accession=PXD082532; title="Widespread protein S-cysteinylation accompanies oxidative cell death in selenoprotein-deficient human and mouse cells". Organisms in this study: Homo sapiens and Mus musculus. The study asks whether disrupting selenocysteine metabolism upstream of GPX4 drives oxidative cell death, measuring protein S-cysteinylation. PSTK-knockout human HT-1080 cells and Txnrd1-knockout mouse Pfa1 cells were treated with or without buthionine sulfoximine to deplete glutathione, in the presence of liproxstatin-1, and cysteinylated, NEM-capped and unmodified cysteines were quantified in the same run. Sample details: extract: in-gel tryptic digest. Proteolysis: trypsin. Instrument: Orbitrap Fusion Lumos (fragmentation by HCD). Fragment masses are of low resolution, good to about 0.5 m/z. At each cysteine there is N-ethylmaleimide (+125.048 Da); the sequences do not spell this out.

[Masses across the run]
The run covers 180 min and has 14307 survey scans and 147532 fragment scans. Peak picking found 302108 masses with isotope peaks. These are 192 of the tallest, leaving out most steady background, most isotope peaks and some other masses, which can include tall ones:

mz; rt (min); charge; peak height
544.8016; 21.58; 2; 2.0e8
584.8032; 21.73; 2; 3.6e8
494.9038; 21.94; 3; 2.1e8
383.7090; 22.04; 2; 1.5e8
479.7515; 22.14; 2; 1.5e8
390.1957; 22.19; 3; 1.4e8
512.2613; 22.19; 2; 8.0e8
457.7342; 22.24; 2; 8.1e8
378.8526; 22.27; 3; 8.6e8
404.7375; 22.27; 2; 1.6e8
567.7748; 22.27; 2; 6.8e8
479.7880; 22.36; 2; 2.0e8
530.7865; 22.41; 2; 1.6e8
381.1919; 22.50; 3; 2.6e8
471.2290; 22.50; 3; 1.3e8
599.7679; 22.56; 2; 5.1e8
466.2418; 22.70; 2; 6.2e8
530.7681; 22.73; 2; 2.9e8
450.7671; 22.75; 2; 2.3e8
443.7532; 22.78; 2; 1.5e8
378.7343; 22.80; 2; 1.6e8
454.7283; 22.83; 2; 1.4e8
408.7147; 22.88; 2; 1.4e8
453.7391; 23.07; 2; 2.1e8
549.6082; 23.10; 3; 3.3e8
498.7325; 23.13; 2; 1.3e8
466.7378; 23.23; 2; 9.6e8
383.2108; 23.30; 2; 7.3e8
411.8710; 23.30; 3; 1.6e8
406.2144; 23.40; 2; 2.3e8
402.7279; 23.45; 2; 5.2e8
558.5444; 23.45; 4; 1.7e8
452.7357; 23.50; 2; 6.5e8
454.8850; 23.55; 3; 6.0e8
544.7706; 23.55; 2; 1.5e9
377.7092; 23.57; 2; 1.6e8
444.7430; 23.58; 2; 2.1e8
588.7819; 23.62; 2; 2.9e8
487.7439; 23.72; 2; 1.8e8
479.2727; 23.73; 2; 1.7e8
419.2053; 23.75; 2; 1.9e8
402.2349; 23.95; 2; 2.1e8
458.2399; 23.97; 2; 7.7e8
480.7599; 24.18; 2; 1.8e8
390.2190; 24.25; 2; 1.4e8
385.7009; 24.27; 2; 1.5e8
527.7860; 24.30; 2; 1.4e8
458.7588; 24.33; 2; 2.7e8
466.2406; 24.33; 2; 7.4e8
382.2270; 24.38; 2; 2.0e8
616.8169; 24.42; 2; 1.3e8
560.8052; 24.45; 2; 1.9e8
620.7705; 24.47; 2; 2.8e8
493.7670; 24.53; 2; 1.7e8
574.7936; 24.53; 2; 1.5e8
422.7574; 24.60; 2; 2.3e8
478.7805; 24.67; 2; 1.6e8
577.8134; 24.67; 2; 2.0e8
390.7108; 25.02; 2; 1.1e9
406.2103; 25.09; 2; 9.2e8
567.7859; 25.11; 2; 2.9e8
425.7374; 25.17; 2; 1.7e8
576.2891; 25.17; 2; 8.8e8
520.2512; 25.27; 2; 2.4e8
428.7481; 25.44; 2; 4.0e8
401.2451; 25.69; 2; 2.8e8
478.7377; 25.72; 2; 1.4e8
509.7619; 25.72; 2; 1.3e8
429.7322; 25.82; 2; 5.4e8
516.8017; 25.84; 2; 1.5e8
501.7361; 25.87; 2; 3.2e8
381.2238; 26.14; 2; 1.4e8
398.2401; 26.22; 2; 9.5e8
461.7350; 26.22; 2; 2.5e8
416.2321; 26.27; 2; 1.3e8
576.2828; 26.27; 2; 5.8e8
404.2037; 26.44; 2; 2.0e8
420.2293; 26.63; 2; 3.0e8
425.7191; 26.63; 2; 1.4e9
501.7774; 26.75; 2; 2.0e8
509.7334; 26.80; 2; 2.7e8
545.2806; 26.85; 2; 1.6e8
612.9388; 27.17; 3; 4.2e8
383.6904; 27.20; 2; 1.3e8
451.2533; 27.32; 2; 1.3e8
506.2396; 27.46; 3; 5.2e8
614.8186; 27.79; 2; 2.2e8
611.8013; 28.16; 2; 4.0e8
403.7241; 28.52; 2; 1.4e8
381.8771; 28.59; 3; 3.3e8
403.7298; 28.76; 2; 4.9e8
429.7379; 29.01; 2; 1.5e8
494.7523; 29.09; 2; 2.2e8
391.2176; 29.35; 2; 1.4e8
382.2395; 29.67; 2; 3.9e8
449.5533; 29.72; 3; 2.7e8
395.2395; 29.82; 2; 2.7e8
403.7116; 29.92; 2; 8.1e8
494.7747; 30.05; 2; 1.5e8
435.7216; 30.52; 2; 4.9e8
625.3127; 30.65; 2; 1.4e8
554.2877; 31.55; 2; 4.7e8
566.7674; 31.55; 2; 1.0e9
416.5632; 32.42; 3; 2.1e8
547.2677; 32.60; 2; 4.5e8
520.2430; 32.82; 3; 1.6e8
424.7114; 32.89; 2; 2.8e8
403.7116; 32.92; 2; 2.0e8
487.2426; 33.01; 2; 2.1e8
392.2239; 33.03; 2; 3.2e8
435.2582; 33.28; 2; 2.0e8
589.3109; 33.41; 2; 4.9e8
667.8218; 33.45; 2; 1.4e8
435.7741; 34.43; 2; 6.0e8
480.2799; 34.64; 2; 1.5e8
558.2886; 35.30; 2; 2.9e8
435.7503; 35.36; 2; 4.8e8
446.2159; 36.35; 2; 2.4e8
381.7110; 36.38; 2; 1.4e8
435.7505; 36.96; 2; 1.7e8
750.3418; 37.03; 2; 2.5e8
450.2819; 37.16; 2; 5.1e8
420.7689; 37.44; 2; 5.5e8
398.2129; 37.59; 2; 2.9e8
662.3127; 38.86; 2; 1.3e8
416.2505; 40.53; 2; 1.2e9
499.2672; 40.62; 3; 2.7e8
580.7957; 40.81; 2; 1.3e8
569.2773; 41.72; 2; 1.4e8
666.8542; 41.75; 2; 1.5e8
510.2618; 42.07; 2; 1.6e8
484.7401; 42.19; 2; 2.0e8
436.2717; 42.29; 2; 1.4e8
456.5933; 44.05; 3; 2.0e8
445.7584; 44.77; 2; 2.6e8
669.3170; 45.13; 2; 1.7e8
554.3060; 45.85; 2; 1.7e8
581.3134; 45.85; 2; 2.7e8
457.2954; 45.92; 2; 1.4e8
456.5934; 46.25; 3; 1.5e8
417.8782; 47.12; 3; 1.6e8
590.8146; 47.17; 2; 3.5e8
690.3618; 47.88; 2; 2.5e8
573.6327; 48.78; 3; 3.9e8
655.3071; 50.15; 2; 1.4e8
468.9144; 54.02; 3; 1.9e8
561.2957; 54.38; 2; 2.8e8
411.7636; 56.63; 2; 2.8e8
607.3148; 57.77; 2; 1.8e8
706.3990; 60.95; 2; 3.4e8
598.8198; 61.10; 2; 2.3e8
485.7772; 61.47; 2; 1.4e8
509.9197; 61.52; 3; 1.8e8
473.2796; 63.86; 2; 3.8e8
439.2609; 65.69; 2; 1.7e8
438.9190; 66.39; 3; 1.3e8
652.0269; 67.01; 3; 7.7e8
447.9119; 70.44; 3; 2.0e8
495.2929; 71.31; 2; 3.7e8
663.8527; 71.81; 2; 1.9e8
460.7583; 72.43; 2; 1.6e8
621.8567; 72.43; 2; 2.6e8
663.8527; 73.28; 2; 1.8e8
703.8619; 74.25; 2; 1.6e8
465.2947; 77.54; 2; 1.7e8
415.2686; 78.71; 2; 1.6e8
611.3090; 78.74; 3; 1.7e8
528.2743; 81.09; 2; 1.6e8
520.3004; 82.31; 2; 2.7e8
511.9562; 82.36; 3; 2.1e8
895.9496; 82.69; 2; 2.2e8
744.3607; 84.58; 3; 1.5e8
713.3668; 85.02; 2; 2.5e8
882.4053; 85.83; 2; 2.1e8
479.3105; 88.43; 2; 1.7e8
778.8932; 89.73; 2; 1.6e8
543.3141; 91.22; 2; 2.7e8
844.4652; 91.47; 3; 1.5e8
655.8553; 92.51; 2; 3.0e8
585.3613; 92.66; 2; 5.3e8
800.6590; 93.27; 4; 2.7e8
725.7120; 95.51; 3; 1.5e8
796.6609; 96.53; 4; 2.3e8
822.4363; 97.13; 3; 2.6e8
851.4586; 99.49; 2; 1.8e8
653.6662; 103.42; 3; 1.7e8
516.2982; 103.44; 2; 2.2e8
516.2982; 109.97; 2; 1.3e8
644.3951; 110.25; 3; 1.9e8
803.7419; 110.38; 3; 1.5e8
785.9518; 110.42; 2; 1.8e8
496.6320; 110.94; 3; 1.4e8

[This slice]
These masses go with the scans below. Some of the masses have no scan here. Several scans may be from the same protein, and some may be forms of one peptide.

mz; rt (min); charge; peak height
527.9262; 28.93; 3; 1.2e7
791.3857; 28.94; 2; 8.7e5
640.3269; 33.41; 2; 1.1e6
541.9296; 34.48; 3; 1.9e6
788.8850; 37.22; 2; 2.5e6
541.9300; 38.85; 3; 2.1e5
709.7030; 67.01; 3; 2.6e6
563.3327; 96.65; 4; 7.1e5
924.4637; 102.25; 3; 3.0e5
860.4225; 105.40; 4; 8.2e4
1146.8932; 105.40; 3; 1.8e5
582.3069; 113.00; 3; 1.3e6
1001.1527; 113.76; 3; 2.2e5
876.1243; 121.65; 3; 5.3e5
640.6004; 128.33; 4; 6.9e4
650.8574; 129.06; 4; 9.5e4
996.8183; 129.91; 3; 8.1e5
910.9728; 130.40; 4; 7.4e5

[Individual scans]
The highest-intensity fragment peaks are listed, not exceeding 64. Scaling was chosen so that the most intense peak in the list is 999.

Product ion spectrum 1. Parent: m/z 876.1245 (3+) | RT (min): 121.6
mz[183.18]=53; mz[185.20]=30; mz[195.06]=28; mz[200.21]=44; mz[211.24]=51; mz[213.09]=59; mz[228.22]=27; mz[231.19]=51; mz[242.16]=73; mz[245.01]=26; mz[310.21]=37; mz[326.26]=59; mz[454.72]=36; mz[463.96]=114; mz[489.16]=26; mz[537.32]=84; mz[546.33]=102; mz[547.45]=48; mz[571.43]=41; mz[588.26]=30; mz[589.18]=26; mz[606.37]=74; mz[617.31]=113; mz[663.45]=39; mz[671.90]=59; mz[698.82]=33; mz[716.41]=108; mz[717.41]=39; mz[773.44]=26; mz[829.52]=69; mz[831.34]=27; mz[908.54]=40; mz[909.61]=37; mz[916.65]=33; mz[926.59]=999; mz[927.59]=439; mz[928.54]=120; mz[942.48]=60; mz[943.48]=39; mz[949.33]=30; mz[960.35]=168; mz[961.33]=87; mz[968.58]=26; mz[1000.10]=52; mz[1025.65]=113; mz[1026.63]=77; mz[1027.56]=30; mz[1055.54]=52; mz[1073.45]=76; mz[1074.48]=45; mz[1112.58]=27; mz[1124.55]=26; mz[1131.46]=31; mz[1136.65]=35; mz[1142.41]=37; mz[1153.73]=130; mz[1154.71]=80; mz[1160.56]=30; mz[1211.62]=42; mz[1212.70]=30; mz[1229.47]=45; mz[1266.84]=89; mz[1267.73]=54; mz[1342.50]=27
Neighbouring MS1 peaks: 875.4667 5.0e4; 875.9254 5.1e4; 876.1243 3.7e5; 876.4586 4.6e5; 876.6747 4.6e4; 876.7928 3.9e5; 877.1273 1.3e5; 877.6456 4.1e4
Candidate: [Acetyl]-TSIEDQDELSSLLQVPLVAGTVNR
Est. probability: 80%
Could also be: something unlisted, probability 20%
Matched peaks:
926.59 → y9
927.59 → y9 iso1
960.35 → b8
1153.73 → y11
463.96 → y9(2+)
1025.65 → y10
617.31 → y6
716.41 → y7
546.33 → y5
1266.84 → y12
961.33 → b8 iso1
537.32 → b9(2+)
1154.71 → y11 iso1
1026.63 → y10 iso1
1073.45 → b9
829.52 → y8
942.48 → b8-H2O
213.09 → b2-H2O
326.26 → b3-H2O
1267.73 → y12 iso1
1055.54 → b9-H2O
231.19 → b2
547.45 → y5 iso1
1074.48 → b9 iso1
908.54 → y9-H2O
717.41 → y7 iso1
1136.65 → y11-NH3
1160.56 → b10
588.26 → b5
831.34 → b7

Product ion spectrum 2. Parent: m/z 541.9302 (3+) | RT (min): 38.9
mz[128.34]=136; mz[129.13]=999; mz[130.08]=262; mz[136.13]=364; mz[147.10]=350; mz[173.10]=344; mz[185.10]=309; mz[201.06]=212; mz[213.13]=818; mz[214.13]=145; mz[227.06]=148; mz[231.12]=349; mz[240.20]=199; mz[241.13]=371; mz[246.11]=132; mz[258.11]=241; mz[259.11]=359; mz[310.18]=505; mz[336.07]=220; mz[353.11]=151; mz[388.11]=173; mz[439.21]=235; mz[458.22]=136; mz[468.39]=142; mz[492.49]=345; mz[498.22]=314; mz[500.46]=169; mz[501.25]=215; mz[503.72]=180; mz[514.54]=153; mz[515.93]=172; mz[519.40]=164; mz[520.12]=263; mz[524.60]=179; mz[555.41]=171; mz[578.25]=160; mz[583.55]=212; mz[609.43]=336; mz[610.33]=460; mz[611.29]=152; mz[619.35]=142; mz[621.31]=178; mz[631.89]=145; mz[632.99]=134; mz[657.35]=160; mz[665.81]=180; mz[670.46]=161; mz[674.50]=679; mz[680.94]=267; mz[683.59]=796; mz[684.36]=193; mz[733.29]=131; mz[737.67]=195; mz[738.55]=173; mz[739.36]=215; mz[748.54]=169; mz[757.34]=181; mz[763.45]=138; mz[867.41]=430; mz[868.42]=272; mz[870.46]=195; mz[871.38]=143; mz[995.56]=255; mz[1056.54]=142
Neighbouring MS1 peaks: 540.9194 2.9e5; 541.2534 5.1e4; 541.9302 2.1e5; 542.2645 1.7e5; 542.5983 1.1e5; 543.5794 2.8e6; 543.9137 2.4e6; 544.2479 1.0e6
Candidate: [Acetyl]-SEEQLKEEGIEYK
Est. probability: 90%
Matched peaks:
129.13 → y1-H2O
683.59 → y11(2+)
310.18 → y2
867.41 → y7
241.13 → b2-H2O
136.13 → imm. Y
259.11 → b2
147.10 → y1
231.12 → a2
609.43 → y5
498.22 → y8(2+) or b4-H2O
868.42 → y7 iso1
995.56 → y8
439.21 → y3
757.34 → b6
388.11 → b3

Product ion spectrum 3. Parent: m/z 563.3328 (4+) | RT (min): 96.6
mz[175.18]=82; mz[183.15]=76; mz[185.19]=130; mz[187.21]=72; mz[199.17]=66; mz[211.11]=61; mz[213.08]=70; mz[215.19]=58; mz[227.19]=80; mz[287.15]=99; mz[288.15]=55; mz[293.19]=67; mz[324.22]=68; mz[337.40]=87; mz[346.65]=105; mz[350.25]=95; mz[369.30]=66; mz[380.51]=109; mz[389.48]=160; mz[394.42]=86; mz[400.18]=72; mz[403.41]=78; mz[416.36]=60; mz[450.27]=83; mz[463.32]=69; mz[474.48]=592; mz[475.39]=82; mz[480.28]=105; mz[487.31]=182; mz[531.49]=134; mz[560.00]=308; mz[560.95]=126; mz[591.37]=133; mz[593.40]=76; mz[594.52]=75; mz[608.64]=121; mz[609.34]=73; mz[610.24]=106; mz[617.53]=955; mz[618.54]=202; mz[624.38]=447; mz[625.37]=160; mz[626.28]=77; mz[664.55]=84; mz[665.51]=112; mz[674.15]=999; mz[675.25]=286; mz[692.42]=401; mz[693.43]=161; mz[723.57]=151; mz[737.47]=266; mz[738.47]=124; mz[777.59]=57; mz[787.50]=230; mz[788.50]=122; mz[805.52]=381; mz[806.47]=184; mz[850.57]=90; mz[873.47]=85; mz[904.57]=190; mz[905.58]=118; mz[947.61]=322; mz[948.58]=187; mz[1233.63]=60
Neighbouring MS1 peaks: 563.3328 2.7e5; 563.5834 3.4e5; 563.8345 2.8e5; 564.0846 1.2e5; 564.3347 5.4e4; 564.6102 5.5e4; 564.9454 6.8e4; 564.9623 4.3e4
Candidate: LVHLQTLVLN[Deamidated]GNPLLHAQLR
Est. probability: 80%
Could also be: LVHLQTLVLNGN[Deamidated]PLLHAQLR, probability 10%
The peaks do not settle the modification site.
Matched peaks (top candidate):
674.15 → y12(2+)
617.53 → y11(2+)
474.48 → y8(2+)
624.38 → y5
692.42 → b6
805.52 → b7
947.61 → y8
560.00 → y10(2+)
737.47 → y6
787.50 → b7-H2O
904.57 → b8
948.58 → y8 iso1
806.47 → b7 iso1
487.31 → y4
693.43 → b6 iso1
625.37 → y5 iso1
723.57 → y13(2+)
531.49 → y9(2+)
591.37 → b5
185.19 → a2
738.47 → y6 iso1
905.58 → b8 iso1
346.65 → b6(2+)
350.25 → b3
850.57 → y7
873.47 → b16-H2O(2+)
175.18 → y1
403.41 → b7(2+)
213.08 → b2
463.32 → b4
369.30 → y6(2+)
1233.63 → y11
416.36 → y3
777.59 → a7

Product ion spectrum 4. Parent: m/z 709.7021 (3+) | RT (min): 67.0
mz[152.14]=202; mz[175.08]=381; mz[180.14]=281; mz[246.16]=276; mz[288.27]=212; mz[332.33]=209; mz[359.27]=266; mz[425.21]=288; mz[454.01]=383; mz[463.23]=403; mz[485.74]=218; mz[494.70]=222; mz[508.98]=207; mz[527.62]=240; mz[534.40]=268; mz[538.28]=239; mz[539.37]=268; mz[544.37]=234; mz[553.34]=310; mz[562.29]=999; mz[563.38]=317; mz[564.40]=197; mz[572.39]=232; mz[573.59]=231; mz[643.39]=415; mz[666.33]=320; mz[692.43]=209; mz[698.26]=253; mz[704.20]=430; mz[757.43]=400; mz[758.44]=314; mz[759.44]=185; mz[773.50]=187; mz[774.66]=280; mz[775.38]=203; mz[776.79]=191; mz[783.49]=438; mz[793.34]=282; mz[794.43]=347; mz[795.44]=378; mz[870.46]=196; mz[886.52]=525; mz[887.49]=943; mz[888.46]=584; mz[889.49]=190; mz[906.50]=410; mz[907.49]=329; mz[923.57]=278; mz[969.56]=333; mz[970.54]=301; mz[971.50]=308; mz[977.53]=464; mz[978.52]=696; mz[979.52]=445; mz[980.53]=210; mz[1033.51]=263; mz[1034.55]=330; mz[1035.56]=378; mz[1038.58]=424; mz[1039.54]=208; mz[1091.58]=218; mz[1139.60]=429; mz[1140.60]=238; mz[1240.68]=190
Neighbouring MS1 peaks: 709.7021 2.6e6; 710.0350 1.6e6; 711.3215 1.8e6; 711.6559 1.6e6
Candidate: [Acetyl]-HGLLVPNNTTDQELQHIR
Est. probability: 70%
Could also be: something unlisted, probability 30%
Matched peaks:
562.29 → b5
887.49 → b8
888.46 → b8 iso1
783.49 → y13(2+)
1139.60 → y9
1038.58 → y8
463.23 → b4
175.08 → y1
795.44 → y6
666.33 → y5
563.38 → b5 iso1
553.34 → y4
425.21 → y3
180.14 → b1
923.57 → y7
1140.60 → y9 iso1
544.37 → b5-H2O
494.70 → b9(2+)
485.74 → b9-H2O(2+)
288.27 → y2
1039.54 → y8 iso1
152.14 → a1
870.46 → b8-NH3
1240.68 → y10
773.50 → b7

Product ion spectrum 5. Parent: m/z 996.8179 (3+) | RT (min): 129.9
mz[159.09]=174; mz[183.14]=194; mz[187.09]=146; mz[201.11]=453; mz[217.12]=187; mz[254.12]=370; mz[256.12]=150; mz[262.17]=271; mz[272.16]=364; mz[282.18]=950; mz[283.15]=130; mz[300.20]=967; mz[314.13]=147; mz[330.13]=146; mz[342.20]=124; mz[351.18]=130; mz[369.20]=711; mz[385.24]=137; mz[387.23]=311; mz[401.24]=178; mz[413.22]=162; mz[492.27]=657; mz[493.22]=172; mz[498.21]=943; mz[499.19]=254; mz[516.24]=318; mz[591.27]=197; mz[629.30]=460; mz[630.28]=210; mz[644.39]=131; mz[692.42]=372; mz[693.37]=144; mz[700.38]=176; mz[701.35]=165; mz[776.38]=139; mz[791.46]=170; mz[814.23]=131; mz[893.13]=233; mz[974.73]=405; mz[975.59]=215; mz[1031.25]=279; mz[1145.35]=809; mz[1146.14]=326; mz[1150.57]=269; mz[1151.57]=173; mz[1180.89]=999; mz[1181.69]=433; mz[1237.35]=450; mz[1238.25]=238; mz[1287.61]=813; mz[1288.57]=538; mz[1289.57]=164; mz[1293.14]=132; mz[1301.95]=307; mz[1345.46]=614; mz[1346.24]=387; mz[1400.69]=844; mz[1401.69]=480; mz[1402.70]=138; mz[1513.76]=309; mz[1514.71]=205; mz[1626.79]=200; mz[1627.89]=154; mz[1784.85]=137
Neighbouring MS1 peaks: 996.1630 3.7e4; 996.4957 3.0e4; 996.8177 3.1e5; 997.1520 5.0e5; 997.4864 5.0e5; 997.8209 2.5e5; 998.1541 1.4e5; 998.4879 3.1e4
Candidate: [Acetyl]-ASVSELACIYSALILHDDEVTVTEDK
Est. probability: 99%
Matched peaks:
1180.89 → y20(2+)
300.20 → b3
282.18 → b3-H2O
498.21 → b5-H2O
1400.69 → y12
1287.61 → y11
1145.35 → y19(2+)
369.20 → b4-H2O
492.27 → y4
1345.46 → y23(2+)
1288.57 → y11 iso1
1401.69 → y12 iso1
629.30 → b6
201.11 → b2
1237.35 → y21(2+)
974.73 → y17(2+)
692.42 → y6
272.16 → a3
516.24 → b5
387.23 → b4
1513.76 → y13
1301.95 → y22(2+)
1031.25 → y18(2+)
262.17 → y2
1150.57 → y10
499.19 → b5-H2O iso1
893.13 → y16(2+)
630.28 → b6 iso1
1514.71 → y13 iso1
1626.79 → y14
591.27 → y5
183.14 → b2-H2O
700.38 → b7
1151.57 → y10 iso1
493.22 → y4 iso1
791.46 → y7
1627.89 → y14 iso1
693.37 → y6 iso1
1784.85 → y16
814.23 → y14(2+)

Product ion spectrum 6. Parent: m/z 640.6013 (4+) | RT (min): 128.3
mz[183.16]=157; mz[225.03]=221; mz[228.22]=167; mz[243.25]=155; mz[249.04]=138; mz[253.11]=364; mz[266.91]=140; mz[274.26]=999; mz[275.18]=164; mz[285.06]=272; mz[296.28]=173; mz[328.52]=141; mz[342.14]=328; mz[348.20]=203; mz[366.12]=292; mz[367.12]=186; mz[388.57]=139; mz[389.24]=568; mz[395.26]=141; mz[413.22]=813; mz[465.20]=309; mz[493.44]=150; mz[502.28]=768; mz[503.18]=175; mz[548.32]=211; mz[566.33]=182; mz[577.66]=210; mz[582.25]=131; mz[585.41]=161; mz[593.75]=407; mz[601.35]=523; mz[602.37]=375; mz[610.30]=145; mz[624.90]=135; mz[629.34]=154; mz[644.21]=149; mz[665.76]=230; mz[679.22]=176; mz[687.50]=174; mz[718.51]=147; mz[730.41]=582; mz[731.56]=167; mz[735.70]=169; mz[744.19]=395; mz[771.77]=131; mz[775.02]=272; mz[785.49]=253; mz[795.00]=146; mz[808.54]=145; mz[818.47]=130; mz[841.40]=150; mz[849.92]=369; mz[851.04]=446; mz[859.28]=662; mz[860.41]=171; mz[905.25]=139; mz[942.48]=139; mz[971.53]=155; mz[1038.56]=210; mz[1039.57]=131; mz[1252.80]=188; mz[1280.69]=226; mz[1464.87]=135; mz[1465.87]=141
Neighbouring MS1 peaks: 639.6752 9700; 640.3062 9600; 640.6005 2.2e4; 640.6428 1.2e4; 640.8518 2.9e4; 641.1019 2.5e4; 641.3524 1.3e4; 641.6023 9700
Candidate: N[Deamidated]HLVTLPEAIHFLTEIEVLDVR
Est. probability: 98%
Matched peaks:
274.26 → y2
502.28 → y4
859.28 → b15(2+)
730.41 → y6
389.24 → y3
601.35 → y5
593.75 → y10(2+)
744.19 → b13(2+)
849.92 → b15-H2O(2+)
253.11 → b2
465.20 → b4
366.12 → b3
785.49 → b14-H2O(2+)
225.03 → a2
548.32 → b5-H2O
348.20 → b3-H2O
566.33 → b5
503.18 → y4 iso1
687.50 → b12(2+)
731.56 → y6 iso1

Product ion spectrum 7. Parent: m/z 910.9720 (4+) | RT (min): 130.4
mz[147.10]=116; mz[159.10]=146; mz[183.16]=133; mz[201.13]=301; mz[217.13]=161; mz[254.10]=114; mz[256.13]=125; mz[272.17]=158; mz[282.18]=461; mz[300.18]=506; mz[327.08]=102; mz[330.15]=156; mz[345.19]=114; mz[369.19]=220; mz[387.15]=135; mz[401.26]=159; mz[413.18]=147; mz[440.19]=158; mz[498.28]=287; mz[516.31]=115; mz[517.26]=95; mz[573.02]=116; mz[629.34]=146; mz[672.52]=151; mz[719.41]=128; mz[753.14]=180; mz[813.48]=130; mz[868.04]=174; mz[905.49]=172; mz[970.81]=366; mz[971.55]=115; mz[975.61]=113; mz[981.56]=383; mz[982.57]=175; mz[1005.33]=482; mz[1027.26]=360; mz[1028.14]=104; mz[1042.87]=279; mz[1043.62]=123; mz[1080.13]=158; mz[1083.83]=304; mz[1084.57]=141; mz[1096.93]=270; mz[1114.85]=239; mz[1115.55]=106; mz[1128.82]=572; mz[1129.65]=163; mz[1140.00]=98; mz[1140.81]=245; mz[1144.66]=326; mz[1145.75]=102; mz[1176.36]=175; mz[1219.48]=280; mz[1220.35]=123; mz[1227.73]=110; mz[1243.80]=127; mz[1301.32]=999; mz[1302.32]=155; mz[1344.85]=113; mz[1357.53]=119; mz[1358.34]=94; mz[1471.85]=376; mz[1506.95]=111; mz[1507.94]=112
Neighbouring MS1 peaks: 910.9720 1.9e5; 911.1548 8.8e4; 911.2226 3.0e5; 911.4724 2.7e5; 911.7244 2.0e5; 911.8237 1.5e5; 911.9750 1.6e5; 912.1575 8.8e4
Against scan 5, this peptide measures about 652.43 Da heavier. Recurring here: that scan's b2, b3, b4, b5 and b6. Shifted by that mass, divided by the ion's charge: scan 5's y4 to 1144.66 (y10 here), y5 to 1243.80 (y11 here), y6 to 1344.85 (y12 here), y16(2+) to 1219.48 (y22(2+) here), y18(2+) to 1357.53 (y24(2+) here).
Candidate: [Acetyl]-ASVSELACIYSALILHDDEVTVTEDKINALIK
Est. probability: 99%
Matched peaks:
300.18 → b3
1005.33 → y26(3+)
282.18 → b3-H2O
981.56 → y25(3+)
970.81 → y17(2+)
1027.26 → y18(2+)
1144.66 → y10
1083.83 → y19(2+)
201.13 → b2
498.28 → b5-H2O
1219.48 → y22(2+)
1042.87 → y27(3+)
1114.85 → y29(3+)
369.19 → b4-H2O
905.49 → y24(3+)
272.17 → a3
629.34 → b6
387.15 → b4
183.16 → b2-H2O
813.48 → y22(3+)
1243.80 → y11
1043.62 → y9
1357.53 → y24(2+)
573.02 → y10(2+)
147.10 → y1
516.31 → b5
1344.85 → y12
1506.95 → y26(2+)
1145.75 → y10 iso1
1140.00 → y20(2+) or b20-H2O(2+)

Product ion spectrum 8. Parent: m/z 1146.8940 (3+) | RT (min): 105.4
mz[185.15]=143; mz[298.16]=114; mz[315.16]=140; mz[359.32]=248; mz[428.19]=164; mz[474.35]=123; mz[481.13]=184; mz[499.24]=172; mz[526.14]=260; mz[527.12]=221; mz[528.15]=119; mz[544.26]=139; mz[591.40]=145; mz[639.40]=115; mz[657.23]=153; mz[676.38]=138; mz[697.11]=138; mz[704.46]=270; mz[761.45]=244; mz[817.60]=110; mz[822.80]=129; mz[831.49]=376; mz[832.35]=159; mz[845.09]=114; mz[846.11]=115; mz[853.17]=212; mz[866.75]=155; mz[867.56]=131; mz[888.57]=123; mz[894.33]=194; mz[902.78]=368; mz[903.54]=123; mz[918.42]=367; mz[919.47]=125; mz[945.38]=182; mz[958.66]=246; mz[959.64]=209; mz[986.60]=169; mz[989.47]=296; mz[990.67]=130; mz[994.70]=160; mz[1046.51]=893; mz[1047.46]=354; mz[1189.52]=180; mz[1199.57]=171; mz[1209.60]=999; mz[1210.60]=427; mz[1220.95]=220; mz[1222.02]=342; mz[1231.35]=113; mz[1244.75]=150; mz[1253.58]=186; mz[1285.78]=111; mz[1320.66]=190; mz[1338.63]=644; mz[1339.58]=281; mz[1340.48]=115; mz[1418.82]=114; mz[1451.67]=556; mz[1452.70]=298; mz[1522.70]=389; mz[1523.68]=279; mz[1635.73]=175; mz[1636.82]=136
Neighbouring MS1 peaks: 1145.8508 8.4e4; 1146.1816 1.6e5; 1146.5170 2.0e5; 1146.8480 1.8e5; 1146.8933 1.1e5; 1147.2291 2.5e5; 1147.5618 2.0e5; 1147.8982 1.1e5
Candidate: VLGAHILGPGAGEM[Oxidation]VNEAALALEYGASCEDIAR
Est. probability: 99%
Matched peaks:
1209.60 → y10
1046.51 → y9
1338.63 → y11
1451.67 → y12
1210.60 → y10 iso1
1522.70 → y13
831.49 → y6 or b17(2+)
902.78 → b19(2+)
918.42 → y7
1047.46 → y9 iso1
1452.70 → y12 iso1
989.47 → y8
1523.68 → y13 iso1
704.46 → b7
359.32 → y3
958.66 → a11
761.45 → b8
1320.66 → y11-H2O
1253.58 → y23-H2O(2+)
1635.73 → y14
986.60 → b11
994.70 → b21(2+)
591.40 → b6
185.15 → a2
1636.82 → y14 iso1
990.67 → y8 iso1
919.47 → y7 iso1
474.35 → y4
1418.82 → b15

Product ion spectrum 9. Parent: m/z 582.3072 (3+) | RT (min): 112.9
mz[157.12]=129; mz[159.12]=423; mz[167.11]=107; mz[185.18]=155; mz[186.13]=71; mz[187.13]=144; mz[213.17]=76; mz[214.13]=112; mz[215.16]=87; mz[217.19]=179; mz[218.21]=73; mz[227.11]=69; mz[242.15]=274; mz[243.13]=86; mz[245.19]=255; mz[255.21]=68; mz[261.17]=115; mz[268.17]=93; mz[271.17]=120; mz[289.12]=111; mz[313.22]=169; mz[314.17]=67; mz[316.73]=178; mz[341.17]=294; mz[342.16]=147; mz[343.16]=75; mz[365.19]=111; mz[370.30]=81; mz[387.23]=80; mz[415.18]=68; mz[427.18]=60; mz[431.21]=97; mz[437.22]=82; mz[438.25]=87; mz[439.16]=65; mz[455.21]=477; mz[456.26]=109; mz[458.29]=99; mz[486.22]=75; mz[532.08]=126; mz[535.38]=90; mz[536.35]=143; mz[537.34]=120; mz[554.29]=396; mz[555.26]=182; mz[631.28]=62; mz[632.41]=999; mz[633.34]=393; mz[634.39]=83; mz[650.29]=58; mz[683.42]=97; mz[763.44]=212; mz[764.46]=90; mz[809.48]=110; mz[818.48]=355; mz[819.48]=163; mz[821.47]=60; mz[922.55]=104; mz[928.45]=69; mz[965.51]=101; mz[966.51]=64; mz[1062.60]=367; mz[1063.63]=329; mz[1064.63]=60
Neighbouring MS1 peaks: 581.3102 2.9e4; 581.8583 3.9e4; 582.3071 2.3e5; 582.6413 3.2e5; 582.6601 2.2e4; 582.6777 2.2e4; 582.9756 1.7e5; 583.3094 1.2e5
Candidate: [Acetyl]-AAGVNVEPFWPGLFAK
Est. probability: 75%
Could also be: something unlisted, probability 25%
Matched peaks:
632.41 → y6
455.21 → b5
159.12 → imm. W
554.29 → b6
633.34 → y6 iso1
1062.60 → y9
818.48 → y7
341.17 → b4
242.15 → b3
555.26 → b6 iso1
316.73 → y6(2+)
313.22 → a4
819.48 → y7 iso1
185.18 → b2
536.35 → b6-H2O
157.12 → a2
532.08 → y9(2+)
214.13 → a3
365.19 → y3
456.26 → b5 iso1
167.11 → b2-H2O
965.51 → y8
683.42 → b7
268.17 → y5(2+)
535.38 → y5
438.25 → b5-NH3
437.22 → b5-H2O
966.51 → y8 iso1
427.18 → a5

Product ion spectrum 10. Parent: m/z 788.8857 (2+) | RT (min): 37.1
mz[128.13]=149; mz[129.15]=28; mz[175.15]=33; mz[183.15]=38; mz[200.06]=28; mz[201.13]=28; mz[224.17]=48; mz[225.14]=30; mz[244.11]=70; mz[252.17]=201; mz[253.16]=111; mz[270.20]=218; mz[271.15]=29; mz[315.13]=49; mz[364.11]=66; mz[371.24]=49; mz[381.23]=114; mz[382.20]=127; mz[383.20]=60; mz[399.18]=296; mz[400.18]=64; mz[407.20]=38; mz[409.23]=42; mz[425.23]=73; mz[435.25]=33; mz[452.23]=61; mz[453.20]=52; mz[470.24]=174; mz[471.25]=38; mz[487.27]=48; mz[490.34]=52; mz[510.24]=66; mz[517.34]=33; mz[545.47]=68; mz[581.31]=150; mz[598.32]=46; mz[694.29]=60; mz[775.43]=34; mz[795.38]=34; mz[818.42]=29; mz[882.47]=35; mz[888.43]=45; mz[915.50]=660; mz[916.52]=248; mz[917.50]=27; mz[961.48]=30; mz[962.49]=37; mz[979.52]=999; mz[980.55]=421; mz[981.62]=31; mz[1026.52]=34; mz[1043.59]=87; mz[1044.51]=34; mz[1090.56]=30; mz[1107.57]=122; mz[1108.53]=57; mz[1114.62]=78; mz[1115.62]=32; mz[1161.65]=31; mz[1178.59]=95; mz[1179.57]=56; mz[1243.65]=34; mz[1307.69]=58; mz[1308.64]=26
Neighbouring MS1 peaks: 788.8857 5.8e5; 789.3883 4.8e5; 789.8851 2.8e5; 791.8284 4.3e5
Candidate: [Acetyl]-LNEAQPSTIATSM[Oxidation]R
Est. probability: 55%
Could also be: something unlisted, probability 45%
Matched peaks:
979.52 → y9
980.55 → y9 iso1
399.18 → b3
270.20 → b2
252.17 → b2-H2O
470.24 → b4
581.31 → y5 or b5-NH3
128.13 → a1
382.20 → b3-NH3
1107.57 → y10
381.23 → b3-H2O
1178.59 → y11
510.24 → y4
400.18 → b3 iso1
452.23 → b4-H2O
694.29 → y6
1307.69 → y12
1108.53 → y10 iso1
1179.57 → y11 iso1
490.34 → y9(2+)
371.24 → a3
598.32 → b5
409.23 → y3
471.25 → b4 iso1
962.49 → y9-NH3
882.47 → y8
795.38 → y7
175.15 → y1
1161.65 → y11-NH3
961.48 → y9-H2O
1090.56 → y10-NH3
1308.64 → y12 iso1

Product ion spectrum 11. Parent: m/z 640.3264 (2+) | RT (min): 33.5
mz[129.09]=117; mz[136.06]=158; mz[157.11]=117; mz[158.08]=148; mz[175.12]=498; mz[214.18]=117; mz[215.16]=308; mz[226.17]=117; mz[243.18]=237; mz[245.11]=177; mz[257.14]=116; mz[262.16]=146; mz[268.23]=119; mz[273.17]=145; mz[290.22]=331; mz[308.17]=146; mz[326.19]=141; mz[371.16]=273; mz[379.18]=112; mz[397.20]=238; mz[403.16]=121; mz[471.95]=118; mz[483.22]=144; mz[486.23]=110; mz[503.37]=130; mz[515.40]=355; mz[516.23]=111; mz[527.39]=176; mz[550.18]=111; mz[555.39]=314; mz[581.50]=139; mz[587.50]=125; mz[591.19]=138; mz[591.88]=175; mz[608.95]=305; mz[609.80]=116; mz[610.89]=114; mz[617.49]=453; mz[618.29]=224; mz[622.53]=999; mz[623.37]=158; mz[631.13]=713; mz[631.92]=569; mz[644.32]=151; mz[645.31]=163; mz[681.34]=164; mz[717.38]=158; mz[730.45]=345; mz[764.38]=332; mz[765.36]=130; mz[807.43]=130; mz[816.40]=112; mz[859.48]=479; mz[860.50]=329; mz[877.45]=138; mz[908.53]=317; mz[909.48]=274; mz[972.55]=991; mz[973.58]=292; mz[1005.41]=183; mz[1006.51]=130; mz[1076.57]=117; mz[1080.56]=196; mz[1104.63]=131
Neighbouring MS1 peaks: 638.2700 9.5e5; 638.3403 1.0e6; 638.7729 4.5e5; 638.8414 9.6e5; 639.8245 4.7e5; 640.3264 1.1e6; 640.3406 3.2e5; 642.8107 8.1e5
Candidate: NKKYETLCR
Est. probability: 98%
Matched peaks:
631.13 → p-H2O(2+)
175.12 → y1
859.48 → b7-H2O
617.49 → y4
764.38 → b6
860.50 → b7-H2O iso1
215.16 → a2
371.16 → b3
243.18 → b2
645.31 → b5-H2O
136.06 → imm. Y
158.08 → y1-NH3
877.45 → b7
765.36 → b6 iso1
403.16 → y2
157.11 → y1-H2O
226.17 → b2-NH3
516.23 → y3

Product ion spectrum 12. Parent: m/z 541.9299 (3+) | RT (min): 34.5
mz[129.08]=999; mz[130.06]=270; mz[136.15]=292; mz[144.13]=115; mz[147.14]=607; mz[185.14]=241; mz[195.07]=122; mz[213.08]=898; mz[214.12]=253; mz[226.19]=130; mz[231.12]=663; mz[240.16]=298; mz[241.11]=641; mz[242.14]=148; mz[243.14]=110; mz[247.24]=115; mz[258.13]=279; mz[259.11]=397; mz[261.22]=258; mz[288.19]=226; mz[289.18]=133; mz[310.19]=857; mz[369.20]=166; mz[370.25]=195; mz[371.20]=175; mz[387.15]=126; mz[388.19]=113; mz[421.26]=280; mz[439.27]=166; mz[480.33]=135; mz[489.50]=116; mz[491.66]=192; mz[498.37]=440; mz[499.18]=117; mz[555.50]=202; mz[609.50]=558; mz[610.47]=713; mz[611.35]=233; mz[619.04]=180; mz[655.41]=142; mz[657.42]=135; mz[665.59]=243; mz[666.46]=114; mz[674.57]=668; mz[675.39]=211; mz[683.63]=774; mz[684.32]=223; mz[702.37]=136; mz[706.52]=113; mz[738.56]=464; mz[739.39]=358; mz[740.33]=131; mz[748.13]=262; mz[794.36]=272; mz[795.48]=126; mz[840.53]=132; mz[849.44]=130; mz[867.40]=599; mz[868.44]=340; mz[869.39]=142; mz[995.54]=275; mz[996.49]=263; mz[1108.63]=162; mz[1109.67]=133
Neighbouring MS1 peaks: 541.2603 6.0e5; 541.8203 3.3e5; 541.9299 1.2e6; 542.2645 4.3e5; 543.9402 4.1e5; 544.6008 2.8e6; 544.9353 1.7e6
Candidate: [Acetyl]-SEEQLKEEGIEYK
Est. probability: 45%
Could also be: something unlisted, probability 55%
Matched peaks:
129.08 → y1-H2O
310.19 → y2
683.63 → y11(2+)
231.12 → a2
241.11 → b2-H2O
147.14 → y1
867.40 → y7
609.50 → y5
498.37 → y8(2+)
259.11 → b2
868.44 → y7 iso1
136.15 → imm. Y
421.26 → y3-H2O
995.54 → y8
748.13 → y12(2+)
619.04 → y10(2+)
439.27 → y3
1108.63 → y9
1109.67 → y9 iso1
849.44 → y7-H2O

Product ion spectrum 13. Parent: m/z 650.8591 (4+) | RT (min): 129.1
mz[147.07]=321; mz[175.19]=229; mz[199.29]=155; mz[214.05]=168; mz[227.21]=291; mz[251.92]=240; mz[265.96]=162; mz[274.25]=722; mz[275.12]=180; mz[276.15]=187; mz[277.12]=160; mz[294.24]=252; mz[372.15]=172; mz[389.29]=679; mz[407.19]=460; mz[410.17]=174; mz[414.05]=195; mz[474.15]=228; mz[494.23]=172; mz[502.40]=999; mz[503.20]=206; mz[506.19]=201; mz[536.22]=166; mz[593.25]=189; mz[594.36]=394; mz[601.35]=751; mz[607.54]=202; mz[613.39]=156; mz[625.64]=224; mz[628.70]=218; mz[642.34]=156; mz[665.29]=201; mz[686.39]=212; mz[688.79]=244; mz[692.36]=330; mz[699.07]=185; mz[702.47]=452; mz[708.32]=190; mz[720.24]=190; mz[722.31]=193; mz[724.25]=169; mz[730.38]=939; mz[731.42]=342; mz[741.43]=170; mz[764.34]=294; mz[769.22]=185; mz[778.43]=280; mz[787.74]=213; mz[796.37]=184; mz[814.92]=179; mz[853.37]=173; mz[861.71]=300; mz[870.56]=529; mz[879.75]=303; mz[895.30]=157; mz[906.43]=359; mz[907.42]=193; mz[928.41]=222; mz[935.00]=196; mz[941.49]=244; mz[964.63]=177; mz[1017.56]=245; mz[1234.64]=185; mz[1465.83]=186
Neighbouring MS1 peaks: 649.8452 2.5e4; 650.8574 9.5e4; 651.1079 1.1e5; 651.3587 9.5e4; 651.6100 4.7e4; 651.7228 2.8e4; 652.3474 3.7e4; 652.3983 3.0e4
Compared with scan 6, the neutral mass is about 41.03 Da heavier. Shared peaks include that scan's y2, y3, y4, y5 and y6. Shifted by that mass, divided by the ion's charge: that scan's b2 to 294.24, b3 to 407.19, b4 to 506.19, b12(2+) to 708.32, b15(2+) to 879.75.
Candidate: [Acetyl]-NHLVTLPEAIHFLTEIEVLDVR
Est. probability: 85%
Could also be: something unlisted, probability 15%
Matched peaks:
502.40 → y4
730.38 → y6
601.35 → y5
274.25 → y2
389.29 → y3
870.56 → b15-H2O(2+)
407.19 → b3
702.47 → b6-H2O
731.42 → y6 iso1
879.75 → b15(2+)
294.24 → b2
1017.56 → b9
941.49 → y16(2+)
251.92 → y4(2+)
175.19 → y1
625.64 → b11-H2O(2+)
503.20 → y4 iso1
506.19 → b4
708.32 → b12(2+)
276.15 → b2-H2O
699.07 → b12-H2O(2+) or y18(3+)
814.92 → b14(2+)

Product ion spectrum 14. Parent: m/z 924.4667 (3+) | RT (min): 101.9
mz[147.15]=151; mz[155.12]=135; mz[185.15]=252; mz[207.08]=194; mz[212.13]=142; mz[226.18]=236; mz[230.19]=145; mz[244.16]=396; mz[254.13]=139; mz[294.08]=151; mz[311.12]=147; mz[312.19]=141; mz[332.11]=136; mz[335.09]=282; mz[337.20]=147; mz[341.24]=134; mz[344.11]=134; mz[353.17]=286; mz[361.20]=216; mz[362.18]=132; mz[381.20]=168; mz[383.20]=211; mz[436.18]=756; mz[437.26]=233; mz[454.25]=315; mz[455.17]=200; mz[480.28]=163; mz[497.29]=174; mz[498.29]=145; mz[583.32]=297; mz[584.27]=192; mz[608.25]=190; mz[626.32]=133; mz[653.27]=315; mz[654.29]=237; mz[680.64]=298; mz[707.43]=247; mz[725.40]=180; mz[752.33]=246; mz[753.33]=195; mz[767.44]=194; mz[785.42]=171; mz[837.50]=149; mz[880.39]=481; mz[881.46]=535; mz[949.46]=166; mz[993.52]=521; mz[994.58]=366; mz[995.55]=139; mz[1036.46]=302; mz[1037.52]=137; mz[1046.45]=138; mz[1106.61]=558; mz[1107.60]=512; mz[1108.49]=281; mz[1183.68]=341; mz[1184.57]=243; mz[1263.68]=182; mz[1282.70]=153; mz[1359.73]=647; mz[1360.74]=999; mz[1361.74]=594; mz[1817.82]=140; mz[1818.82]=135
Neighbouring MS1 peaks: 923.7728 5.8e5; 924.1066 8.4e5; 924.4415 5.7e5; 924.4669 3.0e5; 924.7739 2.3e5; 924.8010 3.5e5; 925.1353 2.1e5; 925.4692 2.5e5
Candidate: QTVADQVLVGSYCVFSNQGGLVHPK
Est. probability: 99%
Matched peaks:
993.52 → b10-H2O
244.16 → y2
994.58 → b10-H2O iso1
1183.68 → y11
1036.46 → y10
707.43 → y7
1184.57 → y11 iso1
226.18 → y2-H2O
383.20 → b4-NH3
725.40 → b7-NH3
497.29 → b5-H2O
381.20 → y3
949.46 → y9
480.28 → y4
1282.70 → y12
147.15 → y1
837.50 → y14(2+) or b8-H2O
311.12 → b3-H2O
230.19 → b2
212.13 → b2-H2O
1817.82 → y16
1037.52 → y10 iso1
1818.82 → y16 iso1
626.32 → b6-NH3

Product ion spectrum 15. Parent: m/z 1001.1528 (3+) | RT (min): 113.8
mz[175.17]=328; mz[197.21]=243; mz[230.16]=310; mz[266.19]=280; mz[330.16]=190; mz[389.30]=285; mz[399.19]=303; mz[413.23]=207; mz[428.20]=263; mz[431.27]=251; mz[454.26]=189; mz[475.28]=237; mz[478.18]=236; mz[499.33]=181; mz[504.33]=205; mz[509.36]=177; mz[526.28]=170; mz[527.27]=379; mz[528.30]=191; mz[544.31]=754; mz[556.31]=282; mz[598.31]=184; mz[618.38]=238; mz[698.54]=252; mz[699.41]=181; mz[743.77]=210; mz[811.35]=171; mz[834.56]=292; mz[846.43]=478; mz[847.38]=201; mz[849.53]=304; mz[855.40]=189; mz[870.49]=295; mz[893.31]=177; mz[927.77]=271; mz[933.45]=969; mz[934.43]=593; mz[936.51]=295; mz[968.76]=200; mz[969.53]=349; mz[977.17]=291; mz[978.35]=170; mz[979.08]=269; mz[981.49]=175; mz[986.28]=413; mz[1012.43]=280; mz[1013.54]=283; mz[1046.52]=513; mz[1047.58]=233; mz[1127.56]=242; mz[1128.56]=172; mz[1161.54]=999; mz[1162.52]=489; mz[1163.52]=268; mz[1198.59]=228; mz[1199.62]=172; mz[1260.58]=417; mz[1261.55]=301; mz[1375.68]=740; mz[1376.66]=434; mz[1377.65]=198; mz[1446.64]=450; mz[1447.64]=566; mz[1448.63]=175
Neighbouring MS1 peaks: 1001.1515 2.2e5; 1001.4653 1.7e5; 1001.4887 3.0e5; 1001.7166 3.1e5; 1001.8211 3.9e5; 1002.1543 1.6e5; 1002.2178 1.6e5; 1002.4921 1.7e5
Candidate: TQSNLPTSLEGLSNLADVDLSCNDLTR
Est. probability: 99%
Matched peaks:
1161.54 → y9
933.45 → y7
544.31 → b5
1375.68 → y11
934.43 → y7 iso1
1046.52 → y8
1162.52 → y9 iso1
846.43 → y6
1446.64 → y12
1376.66 → y11 iso1
1260.58 → y10
527.27 → b5-NH3
969.53 → b19-H2O(2+)
175.17 → y1
230.16 → b2
1261.55 → y10 iso1
389.30 → y3
431.27 → b4
618.38 → y5
1047.58 → y8 iso1
413.23 → b4-H2O
504.33 → y4
847.38 → y6 iso1
811.35 → b8-H2O
526.28 → b5-H2O

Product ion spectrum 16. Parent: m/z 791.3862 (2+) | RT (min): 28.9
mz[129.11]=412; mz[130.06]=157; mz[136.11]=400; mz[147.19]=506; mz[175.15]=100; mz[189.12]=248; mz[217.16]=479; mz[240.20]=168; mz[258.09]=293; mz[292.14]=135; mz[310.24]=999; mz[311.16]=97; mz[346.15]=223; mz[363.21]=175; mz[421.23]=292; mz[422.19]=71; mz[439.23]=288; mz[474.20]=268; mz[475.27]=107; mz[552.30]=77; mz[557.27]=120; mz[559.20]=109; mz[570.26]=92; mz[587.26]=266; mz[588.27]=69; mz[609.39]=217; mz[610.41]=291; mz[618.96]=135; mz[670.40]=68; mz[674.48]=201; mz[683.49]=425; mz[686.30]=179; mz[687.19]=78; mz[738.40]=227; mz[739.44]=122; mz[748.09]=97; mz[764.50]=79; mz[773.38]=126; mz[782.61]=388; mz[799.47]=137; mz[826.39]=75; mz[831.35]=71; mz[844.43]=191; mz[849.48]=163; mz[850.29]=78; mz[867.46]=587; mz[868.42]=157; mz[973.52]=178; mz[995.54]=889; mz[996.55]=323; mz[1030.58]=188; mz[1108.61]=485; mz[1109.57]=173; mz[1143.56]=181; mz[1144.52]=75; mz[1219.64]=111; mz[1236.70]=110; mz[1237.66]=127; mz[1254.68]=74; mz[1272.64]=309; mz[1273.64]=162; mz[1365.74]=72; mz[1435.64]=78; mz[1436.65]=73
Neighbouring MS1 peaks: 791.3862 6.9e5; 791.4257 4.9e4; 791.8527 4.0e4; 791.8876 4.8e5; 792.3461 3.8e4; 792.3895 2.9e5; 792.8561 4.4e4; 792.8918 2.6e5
Against scan 2, this peptide measures about 42.01 Da lighter. Shared peaks include scan 2's y1, y2, y3, y5, y7, y8 and y11(2+). Moved by the same mass: scan 2's b2 to 217.16, b3 to 346.15.
Candidate: SEEQLKEEGIEYK
Est. probability: 99%
Matched peaks:
310.24 → y2
995.54 → y8
867.46 → y7
147.19 → y1
1108.61 → y9
217.16 → b2
683.49 → y11(2+)
129.11 → y1-H2O
136.11 → imm. Y
782.61 → p-H2O(2+)
996.55 → y8 iso1
1272.64 → b11
421.23 → y3-H2O
439.23 → y3
474.20 → b4
587.26 → b5
189.12 → a2
738.40 → y6
346.15 → b3
609.39 → y5
674.48 → y11-H2O(2+)
844.43 → b7
1030.58 → b9
1143.56 → b10
973.52 → b8
1109.57 → y9 iso1
849.48 → y7-H2O
1273.64 → b11 iso1
868.42 → y7 iso1
292.14 → y2-H2O
618.96 → y10(2+)
739.44 → y6 iso1
1219.64 → y10-NH3
1236.70 → y10
475.27 → b4 iso1
748.09 → y12(2+)
570.26 → b5-NH3
1435.64 → b12
850.29 → y7-H2O iso1
552.30 → y4
826.39 → b7-H2O
1144.52 → b10 iso1
1254.68 → b11-H2O
1436.65 → b12 iso1
1365.74 → y11
588.27 → b5 iso1

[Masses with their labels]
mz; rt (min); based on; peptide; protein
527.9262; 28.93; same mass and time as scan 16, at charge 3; SEEQLKEEGIEYK; DLD
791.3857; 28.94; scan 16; SEEQLKEEGIEYK; DLD
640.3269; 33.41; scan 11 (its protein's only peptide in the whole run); NKKYETLCR; Dnai4 (rests on one peptide)
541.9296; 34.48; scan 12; [Acetyl]-SEEQLKEEGIEYK (only a guess); DLD, if the peptide is right
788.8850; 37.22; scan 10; [Acetyl]-LNEAQPSTIATSM[Oxidation]R (uncertain); EIF6, if the peptide is right
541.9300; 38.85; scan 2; [Acetyl]-SEEQLKEEGIEYK; DLD
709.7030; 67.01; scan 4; [Acetyl]-HGLLVPNNTTDQELQHIR (uncertain); EIF6, if the peptide is right
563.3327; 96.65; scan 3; LVHLQTLVLN[Deamidated]GNPLLHAQLR (site uncertain); FLII
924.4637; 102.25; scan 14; QTVADQVLVGSYCVFSNQGGLVHPK; EIF6
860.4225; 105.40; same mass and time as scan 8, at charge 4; VLGAHILGPGAGEM[Oxidation]VNEAALALEYGASCEDIAR; DLD
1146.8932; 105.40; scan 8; VLGAHILGPGAGEM[Oxidation]VNEAALALEYGASCEDIAR; DLD
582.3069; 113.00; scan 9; [Acetyl]-AAGVNVEPFWPGLFAK (uncertain); RPLP1, if the peptide is right
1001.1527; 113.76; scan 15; TQSNLPTSLEGLSNLADVDLSCNDLTR; FLII
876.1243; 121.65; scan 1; [Acetyl]-TSIEDQDELSSLLQVPLVAGTVNR (uncertain); EIF6, if the peptide is right
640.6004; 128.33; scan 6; N[Deamidated]HLVTLPEAIHFLTEIEVLDVR; FLII
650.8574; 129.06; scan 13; [Acetyl]-NHLVTLPEAIHFLTEIEVLDVR; FLII
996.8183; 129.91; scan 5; [Acetyl]-ASVSELACIYSALILHDDEVTVTEDK; RPLP1
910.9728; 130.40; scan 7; [Acetyl]-ASVSELACIYSALILHDDEVTVTEDKINALIK; RPLP1

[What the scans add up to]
- Scans 2, 8 and 16: 2 peptides of Dihydrolipoyl dehydrogenase, mitochondrial (DLD, P09622, Homo sapiens). These scans cover residues 405-417 and 450-482 of its 509 residues. Scan 12 may belong here too.
- Scans 3, 6, 13 and 15: 3 peptides of Protein flightless-1 homolog (FLII, Q13045, Homo sapiens). These scans cover residues 173-192, 211-237 and 350-371 of its 1269 residues.
- Scans 5 and 7: 2 peptides of Large ribosomal subunit protein P1 (RPLP1, P05386, Homo sapiens). These scans cover residues 2-33 of its 114 residues. Scan 9 may belong here too.